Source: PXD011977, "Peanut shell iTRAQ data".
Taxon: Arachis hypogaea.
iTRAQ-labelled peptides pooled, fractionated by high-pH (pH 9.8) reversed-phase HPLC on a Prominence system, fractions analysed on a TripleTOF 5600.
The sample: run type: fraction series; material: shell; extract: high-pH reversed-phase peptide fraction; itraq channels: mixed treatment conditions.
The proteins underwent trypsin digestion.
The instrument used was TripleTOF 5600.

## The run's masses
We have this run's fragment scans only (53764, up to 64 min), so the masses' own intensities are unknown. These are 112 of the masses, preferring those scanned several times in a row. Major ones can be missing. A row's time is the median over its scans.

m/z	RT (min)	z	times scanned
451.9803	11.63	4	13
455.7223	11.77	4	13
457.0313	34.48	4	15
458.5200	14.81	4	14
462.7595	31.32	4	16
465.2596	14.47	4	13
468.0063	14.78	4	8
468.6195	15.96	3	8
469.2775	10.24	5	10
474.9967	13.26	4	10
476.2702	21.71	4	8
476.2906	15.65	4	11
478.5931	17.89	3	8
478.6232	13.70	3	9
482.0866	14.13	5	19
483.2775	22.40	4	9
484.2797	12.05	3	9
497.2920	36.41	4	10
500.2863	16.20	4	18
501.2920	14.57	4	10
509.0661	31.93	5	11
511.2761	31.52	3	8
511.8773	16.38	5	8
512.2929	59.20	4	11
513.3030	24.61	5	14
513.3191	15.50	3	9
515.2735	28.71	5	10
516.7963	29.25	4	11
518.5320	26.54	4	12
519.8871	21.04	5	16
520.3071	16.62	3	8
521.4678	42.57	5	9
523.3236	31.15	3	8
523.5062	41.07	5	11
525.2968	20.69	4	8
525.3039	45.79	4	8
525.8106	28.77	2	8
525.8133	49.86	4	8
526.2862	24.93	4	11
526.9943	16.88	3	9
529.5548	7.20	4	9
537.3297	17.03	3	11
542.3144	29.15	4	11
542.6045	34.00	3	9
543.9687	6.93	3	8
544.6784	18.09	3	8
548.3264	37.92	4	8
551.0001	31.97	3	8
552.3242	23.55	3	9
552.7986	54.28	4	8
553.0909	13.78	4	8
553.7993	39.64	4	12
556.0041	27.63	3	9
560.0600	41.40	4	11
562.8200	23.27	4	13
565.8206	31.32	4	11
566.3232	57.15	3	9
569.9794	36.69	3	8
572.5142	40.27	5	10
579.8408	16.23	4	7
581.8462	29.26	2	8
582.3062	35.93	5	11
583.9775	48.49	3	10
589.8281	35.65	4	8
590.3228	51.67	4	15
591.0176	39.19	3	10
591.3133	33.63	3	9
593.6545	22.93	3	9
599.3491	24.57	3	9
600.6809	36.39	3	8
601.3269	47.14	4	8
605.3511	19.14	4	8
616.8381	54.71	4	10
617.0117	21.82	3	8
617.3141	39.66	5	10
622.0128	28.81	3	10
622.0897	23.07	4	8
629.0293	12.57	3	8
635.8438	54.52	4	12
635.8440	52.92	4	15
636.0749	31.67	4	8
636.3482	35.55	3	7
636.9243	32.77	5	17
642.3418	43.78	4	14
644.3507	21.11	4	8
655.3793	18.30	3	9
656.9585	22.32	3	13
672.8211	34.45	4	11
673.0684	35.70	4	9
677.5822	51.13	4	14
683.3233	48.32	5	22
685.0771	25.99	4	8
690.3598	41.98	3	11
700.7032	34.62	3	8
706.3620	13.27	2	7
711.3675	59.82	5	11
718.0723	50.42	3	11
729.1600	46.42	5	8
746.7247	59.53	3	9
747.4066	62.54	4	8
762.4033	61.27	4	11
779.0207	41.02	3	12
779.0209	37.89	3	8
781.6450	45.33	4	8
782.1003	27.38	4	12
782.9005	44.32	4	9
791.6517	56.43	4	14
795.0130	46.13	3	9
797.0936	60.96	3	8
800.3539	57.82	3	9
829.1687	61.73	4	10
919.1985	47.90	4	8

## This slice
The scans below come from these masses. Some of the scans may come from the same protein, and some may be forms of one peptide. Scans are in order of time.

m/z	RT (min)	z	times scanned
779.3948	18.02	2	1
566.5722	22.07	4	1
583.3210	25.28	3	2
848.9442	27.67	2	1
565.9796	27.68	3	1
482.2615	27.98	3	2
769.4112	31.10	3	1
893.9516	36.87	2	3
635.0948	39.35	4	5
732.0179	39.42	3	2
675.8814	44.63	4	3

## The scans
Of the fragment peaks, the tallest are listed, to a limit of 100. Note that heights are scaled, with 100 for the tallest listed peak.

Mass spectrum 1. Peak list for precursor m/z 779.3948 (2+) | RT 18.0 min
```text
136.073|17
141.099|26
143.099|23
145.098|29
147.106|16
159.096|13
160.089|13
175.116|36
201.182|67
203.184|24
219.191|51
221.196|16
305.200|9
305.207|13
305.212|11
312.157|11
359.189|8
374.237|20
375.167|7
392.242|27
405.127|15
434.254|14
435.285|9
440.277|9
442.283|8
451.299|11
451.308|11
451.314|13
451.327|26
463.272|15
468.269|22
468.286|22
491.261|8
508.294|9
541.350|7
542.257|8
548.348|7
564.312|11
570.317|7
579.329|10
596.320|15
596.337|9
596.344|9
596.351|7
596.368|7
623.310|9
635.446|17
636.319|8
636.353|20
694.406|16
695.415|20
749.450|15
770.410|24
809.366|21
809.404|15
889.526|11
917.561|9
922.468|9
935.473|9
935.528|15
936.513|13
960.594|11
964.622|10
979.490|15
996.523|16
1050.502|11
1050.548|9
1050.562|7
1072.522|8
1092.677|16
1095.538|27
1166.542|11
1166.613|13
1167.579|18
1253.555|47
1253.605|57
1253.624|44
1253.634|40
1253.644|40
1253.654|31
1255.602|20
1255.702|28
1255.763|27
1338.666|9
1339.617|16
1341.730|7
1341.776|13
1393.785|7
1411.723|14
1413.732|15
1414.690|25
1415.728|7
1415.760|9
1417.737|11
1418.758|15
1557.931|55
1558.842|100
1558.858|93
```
Possible identities:
1. (itraq8)-SAC(cam)GELGAYGIR - strong
Source protein: Chorismate synthase (Ahy_B06g080762, A0A444YJ24)
Ions assigned:
175.116 y1
508.294 y4
579.329 y5
636.353 y6
1095.538 y10
1166.542 y11
392.242 b1
623.310 b3
809.366 b5
922.468 b6
979.490 b7
1050.502 b8
491.261 y4-NH3
435.285 a2
770.410 prec-H2O++
305.212 whole tag

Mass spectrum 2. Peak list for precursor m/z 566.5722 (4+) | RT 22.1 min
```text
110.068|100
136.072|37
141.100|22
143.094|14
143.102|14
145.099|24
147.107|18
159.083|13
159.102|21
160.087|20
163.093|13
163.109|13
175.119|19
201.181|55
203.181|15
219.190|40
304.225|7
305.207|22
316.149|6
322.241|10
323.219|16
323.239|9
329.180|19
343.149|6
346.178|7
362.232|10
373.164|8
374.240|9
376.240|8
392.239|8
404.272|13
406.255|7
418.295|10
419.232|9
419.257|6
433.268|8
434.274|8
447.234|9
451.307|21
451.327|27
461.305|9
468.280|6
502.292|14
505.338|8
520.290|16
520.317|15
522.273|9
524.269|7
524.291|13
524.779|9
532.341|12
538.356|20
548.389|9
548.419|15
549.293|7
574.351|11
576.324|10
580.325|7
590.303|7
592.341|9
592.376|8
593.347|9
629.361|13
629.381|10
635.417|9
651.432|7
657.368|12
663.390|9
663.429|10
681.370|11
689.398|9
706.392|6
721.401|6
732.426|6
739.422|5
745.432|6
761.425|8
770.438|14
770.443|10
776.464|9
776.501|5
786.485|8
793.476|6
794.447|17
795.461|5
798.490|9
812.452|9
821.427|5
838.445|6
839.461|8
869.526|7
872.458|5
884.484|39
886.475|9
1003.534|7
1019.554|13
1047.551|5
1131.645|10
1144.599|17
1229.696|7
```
Possible identities:
1. (itraq8)-AGSHLNYPLHAFISK(itraq8) - very strong
Source protein: Alpha-mannosidase (Ahy_A10g047800, A0A445B3J8)
Ions assigned:
451.327 y1
538.356 y2
651.432 y3
798.490 y4
869.526 y5
406.255 y8+++
433.268 b2
657.368 b4
329.180 b4++
770.443 b5
884.484 b6
1047.551 b7
1144.599 b8
795.461 y11-NH3++
502.292 b3-H2O
629.361 a4
1019.554 a7

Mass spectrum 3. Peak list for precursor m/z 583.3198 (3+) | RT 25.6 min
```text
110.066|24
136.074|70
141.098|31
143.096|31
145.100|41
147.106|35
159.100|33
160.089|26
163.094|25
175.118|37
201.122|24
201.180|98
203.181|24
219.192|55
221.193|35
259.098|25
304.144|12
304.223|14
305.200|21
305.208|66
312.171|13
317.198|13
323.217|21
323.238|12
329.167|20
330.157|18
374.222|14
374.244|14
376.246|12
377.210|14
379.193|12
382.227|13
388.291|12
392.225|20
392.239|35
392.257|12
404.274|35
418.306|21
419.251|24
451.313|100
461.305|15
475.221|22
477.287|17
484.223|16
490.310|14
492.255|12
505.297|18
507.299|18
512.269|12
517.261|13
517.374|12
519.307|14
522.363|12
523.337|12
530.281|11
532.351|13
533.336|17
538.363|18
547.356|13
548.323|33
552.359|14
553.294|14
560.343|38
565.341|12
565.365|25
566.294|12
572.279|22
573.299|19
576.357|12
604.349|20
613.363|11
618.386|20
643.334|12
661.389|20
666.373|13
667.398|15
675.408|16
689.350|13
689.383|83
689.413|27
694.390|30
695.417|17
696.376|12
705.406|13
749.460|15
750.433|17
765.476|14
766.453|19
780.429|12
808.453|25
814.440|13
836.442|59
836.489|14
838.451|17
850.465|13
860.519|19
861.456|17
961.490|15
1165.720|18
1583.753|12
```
Possible identities:
1. (itraq8)-SPAEFFAENK(itraq8) - very strong
Source protein: DNA topoisomerase 6 subunit B (TOP6B, A0A445CGA7)
Ions assigned:
451.313 y1
565.365 y2
392.239 b1
560.343 b3
689.383 b4
836.442 b5
374.222 y4-H2O++
461.305 a2
808.453 a5

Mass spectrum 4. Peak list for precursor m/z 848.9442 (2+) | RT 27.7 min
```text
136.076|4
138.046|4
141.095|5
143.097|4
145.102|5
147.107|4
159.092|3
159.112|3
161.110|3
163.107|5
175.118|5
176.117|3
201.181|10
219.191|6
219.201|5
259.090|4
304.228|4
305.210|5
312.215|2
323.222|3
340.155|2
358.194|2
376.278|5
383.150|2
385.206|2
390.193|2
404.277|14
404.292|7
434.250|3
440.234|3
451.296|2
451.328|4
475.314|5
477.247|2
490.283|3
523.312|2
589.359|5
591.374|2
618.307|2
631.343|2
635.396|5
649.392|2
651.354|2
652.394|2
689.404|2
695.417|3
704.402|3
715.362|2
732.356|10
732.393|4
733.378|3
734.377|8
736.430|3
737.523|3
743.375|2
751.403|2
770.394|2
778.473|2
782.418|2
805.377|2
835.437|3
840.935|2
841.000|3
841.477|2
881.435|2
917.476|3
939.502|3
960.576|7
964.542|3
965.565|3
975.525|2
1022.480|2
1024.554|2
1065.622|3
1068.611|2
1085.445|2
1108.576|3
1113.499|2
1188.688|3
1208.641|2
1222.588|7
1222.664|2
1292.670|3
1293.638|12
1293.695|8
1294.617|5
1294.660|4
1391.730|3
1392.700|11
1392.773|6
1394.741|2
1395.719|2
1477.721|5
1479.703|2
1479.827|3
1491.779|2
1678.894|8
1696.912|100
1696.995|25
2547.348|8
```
Possible identities:
1. (itraq8)-VANFIDNESQVR with an M+1 precursor - moderate
Source protein: DUF7963 domain-containing protein (Ahy_B05g074165, A0A444YY68), if the peptide is right
Ions assigned:
175.118 y1
732.356 y6
404.277 b1
475.314 b2
589.359 b3
736.430 b4
964.542 b6
1294.660 b9
305.210 whole tag

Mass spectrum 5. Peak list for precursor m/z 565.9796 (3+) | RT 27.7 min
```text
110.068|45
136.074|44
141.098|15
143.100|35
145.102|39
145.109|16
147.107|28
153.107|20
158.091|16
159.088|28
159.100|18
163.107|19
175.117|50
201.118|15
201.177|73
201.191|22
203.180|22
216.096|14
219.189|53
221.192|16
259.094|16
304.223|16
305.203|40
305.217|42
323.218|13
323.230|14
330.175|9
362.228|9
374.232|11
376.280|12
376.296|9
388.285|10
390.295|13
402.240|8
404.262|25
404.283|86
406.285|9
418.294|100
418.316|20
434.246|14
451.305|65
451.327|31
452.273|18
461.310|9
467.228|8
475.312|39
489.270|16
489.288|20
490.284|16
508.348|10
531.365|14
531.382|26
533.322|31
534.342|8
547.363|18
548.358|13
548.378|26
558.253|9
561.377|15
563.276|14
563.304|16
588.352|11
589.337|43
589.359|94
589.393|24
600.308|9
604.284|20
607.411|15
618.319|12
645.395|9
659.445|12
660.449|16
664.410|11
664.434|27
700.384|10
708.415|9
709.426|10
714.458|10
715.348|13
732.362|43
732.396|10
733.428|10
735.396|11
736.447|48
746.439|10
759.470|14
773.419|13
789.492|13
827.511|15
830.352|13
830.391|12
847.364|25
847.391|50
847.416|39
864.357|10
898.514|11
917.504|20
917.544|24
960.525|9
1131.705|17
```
Possible identities:
1. (itraq8)-VANFIDNESQVR - very strong
Source protein: DUF7963 domain-containing protein (Ahy_B05g074165, A0A444YY68)
Ions assigned:
175.117 y1
402.240 y3
489.270 y4
618.319 y5
732.362 y6
847.391 y7
404.283 b1
475.312 b2
589.359 b3
158.091 y1-NH3
600.308 y5-H2O
715.348 y6-NH3
830.352 y7-NH3
376.280 a1
561.377 a3

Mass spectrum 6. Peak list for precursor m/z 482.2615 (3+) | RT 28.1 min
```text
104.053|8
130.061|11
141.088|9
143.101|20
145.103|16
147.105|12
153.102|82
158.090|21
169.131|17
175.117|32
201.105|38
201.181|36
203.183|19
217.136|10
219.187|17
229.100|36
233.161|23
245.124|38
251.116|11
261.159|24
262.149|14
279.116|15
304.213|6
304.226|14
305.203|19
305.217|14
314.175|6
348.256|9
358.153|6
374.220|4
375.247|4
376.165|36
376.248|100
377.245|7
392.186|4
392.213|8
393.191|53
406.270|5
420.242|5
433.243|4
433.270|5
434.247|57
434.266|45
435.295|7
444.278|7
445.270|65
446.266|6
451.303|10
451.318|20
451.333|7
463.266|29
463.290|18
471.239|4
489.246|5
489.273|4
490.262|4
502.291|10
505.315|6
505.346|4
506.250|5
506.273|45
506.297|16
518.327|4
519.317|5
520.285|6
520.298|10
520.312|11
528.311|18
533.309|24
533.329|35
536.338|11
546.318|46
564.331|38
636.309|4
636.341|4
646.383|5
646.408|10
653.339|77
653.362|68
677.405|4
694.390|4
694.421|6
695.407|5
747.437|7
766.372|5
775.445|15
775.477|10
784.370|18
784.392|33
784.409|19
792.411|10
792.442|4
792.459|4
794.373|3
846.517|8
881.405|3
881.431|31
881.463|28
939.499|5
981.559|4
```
Possible identities:
1. (itraq8)-ASTPMFLMSR - very strong
Source protein: Asparagine synthetase [glutamine-hydrolyzing] (Ahy_B09g098235, A0A444XRE2)
Ions assigned:
175.117 y1
262.149 y2
393.191 y3
506.273 y4
653.339 y5
784.392 y6
881.431 y7
376.248 b1
463.290 b2
564.331 b3
792.411 b5
939.499 b6
158.090 y1-NH3
245.124 y2-NH3
376.165 y3-NH3
489.246 y4-NH3
636.309 y5-NH3
766.372 y6-H2O
445.270 b2-H2O
546.318 b3-H2O
348.256 a1
435.295 a2
536.338 a3
104.053 M immonium

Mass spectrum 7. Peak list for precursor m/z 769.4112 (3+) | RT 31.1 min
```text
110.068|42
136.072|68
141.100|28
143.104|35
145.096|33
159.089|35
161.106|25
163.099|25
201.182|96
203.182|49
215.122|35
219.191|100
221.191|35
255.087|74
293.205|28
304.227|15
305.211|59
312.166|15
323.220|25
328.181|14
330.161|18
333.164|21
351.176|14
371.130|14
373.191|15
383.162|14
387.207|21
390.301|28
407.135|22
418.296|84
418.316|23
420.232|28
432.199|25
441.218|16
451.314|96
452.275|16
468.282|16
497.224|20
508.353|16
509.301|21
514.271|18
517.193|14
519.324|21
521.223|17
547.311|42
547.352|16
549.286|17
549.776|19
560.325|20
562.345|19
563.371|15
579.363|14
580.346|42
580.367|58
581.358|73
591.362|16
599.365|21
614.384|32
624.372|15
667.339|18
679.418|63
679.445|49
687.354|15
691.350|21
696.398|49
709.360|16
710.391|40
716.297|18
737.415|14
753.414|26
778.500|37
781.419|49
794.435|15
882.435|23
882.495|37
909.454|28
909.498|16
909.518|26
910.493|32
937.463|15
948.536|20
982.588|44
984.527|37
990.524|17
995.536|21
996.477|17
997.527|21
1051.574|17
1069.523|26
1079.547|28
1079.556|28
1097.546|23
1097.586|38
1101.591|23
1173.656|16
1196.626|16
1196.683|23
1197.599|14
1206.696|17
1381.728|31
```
Possible identities:
1. (itraq8)-LYN(deam)GENTVQGFVVEK(itraq8) - very strong
Source protein: Alpha-mannosidase (Ahy_A10g047800, A0A445B3J8)
Ions assigned:
451.314 y1
580.367 y2
679.418 y3
778.500 y4
982.588 y6
418.296 b1
581.358 b2
696.398 b3
753.414 b4
882.435 b5
996.477 b6
1097.546 b7
1196.626 b8
562.345 y2-H2O
547.311 y7-NH3++
1079.547 b7-H2O
390.301 a1
305.211 whole tag

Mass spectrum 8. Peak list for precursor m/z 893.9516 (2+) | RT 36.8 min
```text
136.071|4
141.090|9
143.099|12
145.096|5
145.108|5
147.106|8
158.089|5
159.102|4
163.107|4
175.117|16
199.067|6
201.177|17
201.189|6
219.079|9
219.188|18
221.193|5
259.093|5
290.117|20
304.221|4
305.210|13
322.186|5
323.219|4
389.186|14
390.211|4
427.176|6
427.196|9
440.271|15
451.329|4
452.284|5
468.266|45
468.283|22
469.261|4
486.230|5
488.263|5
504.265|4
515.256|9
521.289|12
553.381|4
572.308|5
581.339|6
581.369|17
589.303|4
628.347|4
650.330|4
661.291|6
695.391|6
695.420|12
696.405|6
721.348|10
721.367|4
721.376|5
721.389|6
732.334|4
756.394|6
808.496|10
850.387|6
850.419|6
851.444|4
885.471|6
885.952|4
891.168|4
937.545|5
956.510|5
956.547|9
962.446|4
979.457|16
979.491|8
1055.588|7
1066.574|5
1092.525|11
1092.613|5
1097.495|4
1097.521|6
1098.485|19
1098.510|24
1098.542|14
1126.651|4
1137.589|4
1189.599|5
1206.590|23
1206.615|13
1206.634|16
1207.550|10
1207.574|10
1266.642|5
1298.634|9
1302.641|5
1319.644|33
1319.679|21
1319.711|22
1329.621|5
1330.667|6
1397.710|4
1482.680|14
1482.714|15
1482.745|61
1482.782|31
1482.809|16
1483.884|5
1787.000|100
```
Possible identities:
1. (itraq8)-YINIEEAEAQFR - very strong
Source protein: Alpha-mannosidase (Ahy_A10g047800, A0A445B3J8)
Ions assigned:
175.117 y1
322.186 y2
521.289 y4
650.330 y5
721.367 y6
850.419 y7
979.457 y8
1092.525 y9
1206.590 y10
1319.644 y11
468.283 b1
581.369 b2
695.391 b3
808.496 b4
937.545 b5
1066.574 b6
1137.589 b7
1266.642 b8
504.265 y4-NH3
962.446 y8-NH3
1302.641 y11-NH3
1319.679 b9-H2O
885.471 prec-NH3++

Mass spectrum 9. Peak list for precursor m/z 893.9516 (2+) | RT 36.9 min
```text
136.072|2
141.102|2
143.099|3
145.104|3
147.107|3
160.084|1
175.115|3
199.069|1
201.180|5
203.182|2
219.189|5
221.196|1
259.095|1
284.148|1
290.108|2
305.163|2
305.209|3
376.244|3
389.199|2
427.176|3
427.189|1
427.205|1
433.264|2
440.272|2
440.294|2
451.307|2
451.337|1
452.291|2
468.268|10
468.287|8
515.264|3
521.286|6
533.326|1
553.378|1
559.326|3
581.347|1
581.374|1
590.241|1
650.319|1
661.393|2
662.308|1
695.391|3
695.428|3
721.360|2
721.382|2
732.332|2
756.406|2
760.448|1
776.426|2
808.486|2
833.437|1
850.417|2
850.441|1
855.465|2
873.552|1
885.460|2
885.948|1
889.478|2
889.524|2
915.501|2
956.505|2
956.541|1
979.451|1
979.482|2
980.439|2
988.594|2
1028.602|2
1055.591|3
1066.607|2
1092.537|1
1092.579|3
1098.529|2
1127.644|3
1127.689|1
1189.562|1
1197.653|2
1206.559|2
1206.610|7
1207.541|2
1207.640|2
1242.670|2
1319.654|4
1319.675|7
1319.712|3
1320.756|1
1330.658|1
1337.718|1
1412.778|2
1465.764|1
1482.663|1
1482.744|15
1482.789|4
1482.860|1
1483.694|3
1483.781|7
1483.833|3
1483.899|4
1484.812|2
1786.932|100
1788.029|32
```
The same precursor as scan 8 and at about the same time. The peaks in common include scan 8's b4, y4, y5, y6, y7, y8, y9 and y11.
Possible identities:
1. (itraq8)-YINIEEAEAQFR - strong
Source protein: Alpha-mannosidase (Ahy_A10g047800, A0A445B3J8)
Ions assigned:
521.286 y4
650.319 y5
721.360 y6
850.417 y7
979.451 y8
1092.537 y9
1206.559 y10
1319.654 y11
468.268 b1
695.391 b3
808.486 b4
1465.764 b10
305.163 y2-NH3
1189.562 y10-NH3
1319.675 b9-H2O
885.460 prec-NH3++
1786.932 prec

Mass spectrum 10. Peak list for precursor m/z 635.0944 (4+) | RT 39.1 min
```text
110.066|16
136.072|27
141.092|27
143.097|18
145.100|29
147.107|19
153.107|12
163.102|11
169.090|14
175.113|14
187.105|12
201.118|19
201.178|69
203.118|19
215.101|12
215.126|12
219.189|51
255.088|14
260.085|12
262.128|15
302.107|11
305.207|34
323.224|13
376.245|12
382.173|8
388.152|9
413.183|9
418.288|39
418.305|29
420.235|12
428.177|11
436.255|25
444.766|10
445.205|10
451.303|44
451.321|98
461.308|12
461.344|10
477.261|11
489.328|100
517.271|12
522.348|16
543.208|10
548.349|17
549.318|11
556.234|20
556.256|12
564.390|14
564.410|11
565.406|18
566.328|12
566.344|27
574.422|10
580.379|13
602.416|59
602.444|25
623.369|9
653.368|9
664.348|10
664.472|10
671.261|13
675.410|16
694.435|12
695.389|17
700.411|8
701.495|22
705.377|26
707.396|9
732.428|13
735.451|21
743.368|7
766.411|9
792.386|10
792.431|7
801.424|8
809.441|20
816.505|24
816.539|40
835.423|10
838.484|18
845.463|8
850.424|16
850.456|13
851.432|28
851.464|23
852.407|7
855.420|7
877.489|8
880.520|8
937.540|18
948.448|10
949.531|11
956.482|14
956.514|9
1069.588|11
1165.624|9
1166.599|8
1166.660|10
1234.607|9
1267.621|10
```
Possible identities:
1. (itraq8)-LAIVDPASGDQPLFNEDK(itraq8) - very strong
Source protein: a variant or close relative of Asparagine synthetase [glutamine-hydrolyzing] (Ahy_B09g098235, A0A444XRE2)
Ions assigned:
451.321 y1
566.344 y2
695.389 y3
809.441 y4
956.514 y5
1069.588 y6
705.377 y9++
489.328 b2
602.416 b3
701.495 b4
816.505 b5
549.318 y2-NH3
461.344 a2
574.422 a3
428.177 int(PASGD)

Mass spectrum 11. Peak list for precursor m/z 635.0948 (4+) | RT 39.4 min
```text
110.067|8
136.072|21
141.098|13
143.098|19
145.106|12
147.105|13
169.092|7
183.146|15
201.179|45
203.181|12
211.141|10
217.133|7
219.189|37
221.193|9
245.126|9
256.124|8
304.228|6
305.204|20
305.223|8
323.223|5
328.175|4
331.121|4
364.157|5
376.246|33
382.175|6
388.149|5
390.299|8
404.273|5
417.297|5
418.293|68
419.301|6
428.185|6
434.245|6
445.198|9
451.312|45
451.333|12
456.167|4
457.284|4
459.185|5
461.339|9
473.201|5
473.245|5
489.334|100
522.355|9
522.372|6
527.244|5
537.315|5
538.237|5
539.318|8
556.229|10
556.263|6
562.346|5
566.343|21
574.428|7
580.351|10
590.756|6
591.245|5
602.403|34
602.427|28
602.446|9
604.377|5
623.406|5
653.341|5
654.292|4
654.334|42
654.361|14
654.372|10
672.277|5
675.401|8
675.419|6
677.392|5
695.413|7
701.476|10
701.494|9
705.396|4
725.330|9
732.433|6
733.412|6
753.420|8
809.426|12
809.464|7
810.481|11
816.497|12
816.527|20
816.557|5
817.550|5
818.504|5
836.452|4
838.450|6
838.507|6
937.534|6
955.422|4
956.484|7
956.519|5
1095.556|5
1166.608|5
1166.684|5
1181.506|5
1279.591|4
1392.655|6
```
Same precursor as scan 10 and at about the same time. The peaks in common include that scan's b2, b3, b4, y1, y2 and y4.
Possible identities:
1. (itraq8)-LAIVDPASGDQPLFNEDK(itraq8) - very strong
Source protein: a variant or close relative of Asparagine synthetase [glutamine-hydrolyzing] (Ahy_B09g098235, A0A444XRE2)
Ions assigned:
451.312 y1
566.343 y2
809.426 y4
956.484 y5
418.293 b1
489.334 b2
602.427 b3
701.494 b4
816.527 b5
390.299 a1
461.339 a2
574.428 a3
331.121 int(ASGD)

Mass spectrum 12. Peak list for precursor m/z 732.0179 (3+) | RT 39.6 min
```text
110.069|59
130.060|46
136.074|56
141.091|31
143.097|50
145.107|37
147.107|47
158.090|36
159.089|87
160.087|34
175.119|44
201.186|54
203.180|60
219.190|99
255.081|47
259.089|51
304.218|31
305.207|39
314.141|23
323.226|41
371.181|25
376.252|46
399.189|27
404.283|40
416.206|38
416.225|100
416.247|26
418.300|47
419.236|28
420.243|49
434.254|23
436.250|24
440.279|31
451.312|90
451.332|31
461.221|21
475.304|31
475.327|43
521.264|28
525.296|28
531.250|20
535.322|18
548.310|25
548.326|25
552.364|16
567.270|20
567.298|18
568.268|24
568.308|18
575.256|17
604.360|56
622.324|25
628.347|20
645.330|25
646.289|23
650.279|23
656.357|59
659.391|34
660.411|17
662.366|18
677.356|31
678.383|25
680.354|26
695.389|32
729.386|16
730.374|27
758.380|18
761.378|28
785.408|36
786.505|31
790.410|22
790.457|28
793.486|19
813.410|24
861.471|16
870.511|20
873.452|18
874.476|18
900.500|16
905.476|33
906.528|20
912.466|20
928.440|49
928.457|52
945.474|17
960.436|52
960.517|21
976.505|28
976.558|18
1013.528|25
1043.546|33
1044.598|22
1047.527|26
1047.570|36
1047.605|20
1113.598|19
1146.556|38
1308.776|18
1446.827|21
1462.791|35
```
Possible identities:
1. (itraq8)-AVEWDAAWSN(deam)NLDPSGR with an M+1 precursor - strong
Source protein: a variant or close relative of Asparagine synthetase [glutamine-hydrolyzing] (Ahy_B09g098235, A0A444XRE2)
Ions assigned:
175.119 y1
160.087 y3++
416.225 y4
531.250 y5
758.380 y7
960.436 y9
376.252 b1
475.327 b2
604.360 b3
905.476 b5
976.505 b6
1047.527 b7
158.090 y1-NH3
371.181 y7-NH3++
159.089 W immonium

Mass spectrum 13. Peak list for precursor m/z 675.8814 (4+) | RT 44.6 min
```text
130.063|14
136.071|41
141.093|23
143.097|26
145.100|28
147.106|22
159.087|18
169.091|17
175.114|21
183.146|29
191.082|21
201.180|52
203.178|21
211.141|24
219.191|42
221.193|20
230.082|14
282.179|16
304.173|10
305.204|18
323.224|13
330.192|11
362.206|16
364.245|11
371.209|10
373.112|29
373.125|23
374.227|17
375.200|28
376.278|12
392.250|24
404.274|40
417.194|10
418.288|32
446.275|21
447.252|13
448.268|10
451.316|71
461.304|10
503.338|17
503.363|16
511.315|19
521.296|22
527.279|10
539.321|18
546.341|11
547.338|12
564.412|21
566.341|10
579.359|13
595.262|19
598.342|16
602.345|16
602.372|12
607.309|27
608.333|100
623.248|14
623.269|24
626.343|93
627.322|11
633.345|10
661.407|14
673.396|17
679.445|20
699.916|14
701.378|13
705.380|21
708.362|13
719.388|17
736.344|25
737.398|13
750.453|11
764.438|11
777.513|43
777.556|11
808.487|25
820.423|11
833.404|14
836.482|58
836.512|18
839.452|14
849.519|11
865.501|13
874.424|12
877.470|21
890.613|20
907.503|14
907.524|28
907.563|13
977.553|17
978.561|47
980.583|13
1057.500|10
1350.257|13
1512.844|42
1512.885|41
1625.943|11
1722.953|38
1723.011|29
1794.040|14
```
Possible identities:
1. (itraq8)-SFSPLAAPLPC(cam)DLHIVNLK(itraq8) - very strong
Source protein: Alpha-mannosidase (Ahy_A10g047800, A0A445B3J8)
Ions assigned:
451.316 y1
564.412 y2
777.513 y4
890.613 y5
1512.844 y10
1625.943 y11
1723.011 y12
1794.040 y13
392.250 b1
539.321 b2
626.343 b3
836.482 b5
907.524 b6
978.561 b7
661.407 y3-NH3
980.583 y15-H2O++
521.296 b2-H2O
608.333 b3-H2O
705.380 b4-H2O
364.245 a1
511.315 a2
598.342 a3
808.487 a5
736.344 int(PC(cam)DLHI)

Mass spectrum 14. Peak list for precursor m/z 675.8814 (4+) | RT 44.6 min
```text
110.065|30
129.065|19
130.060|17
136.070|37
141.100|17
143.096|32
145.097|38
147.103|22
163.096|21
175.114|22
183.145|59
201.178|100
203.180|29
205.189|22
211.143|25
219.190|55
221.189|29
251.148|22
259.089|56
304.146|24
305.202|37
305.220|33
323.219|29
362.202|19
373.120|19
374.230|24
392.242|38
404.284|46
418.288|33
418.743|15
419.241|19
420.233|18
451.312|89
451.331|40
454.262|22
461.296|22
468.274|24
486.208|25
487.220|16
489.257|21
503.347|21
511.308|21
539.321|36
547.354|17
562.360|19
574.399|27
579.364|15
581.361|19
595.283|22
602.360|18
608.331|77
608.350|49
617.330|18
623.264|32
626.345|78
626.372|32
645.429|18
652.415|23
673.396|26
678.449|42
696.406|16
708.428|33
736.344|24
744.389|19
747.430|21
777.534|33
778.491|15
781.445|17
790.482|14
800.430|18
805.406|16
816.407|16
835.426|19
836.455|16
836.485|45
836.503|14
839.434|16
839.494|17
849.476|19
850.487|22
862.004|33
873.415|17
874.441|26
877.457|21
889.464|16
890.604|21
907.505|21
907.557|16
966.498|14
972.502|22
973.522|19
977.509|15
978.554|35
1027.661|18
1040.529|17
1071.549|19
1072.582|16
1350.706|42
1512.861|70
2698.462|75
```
The same precursor as scan 13 and at about the same time. Recurring here: scan 13's b2, b3, b5, b6, b7, y1, y5 and y10.
Possible identities:
1. (itraq8)-SFSPLAAPLPC(cam)DLHIVNLK(itraq8) - very strong
Source protein: Alpha-mannosidase (Ahy_A10g047800, A0A445B3J8)
Ions assigned:
451.312 y1
678.449 y3
890.604 y5
1027.661 y6
1512.861 y10
862.004 y12++
392.242 b1
539.321 b2
626.345 b3
836.485 b5
907.505 b6
978.554 b7
562.360 y7-NH3++
608.331 b3-H2O
511.308 a2
373.120 int(PC(cam)D)
623.264 int(PC(cam)DLH)
736.344 int(PC(cam)DLHI)

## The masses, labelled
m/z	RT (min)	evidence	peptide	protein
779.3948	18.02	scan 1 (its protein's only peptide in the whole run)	(itraq8)-SAC(cam)GELGAYGIR	Chorismate synthase (A0A444YJ24) (rests on one peptide)
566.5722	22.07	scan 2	(itraq8)-AGSHLNYPLHAFISK(itraq8)	Alpha-mannosidase (A0A445B3J8)
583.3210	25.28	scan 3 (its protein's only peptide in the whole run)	(itraq8)-SPAEFFAENK(itraq8)	TOP6B (rests on one peptide)
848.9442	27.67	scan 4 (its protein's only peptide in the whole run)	(itraq8)-VANFIDNESQVR with an M+1 precursor (uncertain)	DUF7963 domain-containing protein (A0A444YY68), if the peptide is right (rests on one peptide)
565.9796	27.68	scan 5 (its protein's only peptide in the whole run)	(itraq8)-VANFIDNESQVR	DUF7963 domain-containing protein (A0A444YY68) (rests on one peptide)
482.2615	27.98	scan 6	(itraq8)-ASTPMFLMSR	Asparagine synthetase [glutamine-hydrolyzing] (A0A444XRE2)
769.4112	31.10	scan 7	(itraq8)-LYN(deam)GENTVQGFVVEK(itraq8)	Alpha-mannosidase (A0A445B3J8)
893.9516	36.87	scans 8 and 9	(itraq8)-YINIEEAEAQFR	Alpha-mannosidase (A0A445B3J8)
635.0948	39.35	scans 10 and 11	(itraq8)-LAIVDPASGDQPLFNEDK(itraq8)	a variant or close relative of Asparagine synthetase [glutamine-hydrolyzing] (A0A444XRE2)
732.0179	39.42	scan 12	(itraq8)-AVEWDAAWSN(deam)NLDPSGR with an M+1 precursor	a variant or close relative of Asparagine synthetase [glutamine-hydrolyzing] (A0A444XRE2)
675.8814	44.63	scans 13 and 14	(itraq8)-SFSPLAAPLPC(cam)DLHIVNLK(itraq8)	Alpha-mannosidase (A0A445B3J8)

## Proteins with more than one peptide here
- Scans 2, 7, 8, 9, 13 and 14: 4 peptides of Alpha-mannosidase (Ahy_A10g047800, A0A445B3J8). These scans cover residues 408-419, 839-853, 1002-1016 and 1029-1047 of its 1156 residues.
- Scans 6, 10, 11 and 12: 3 peptides of Asparagine synthetase [glutamine-hydrolyzing] (Ahy_B09g098235, A0A444XRE2) or of its close relatives.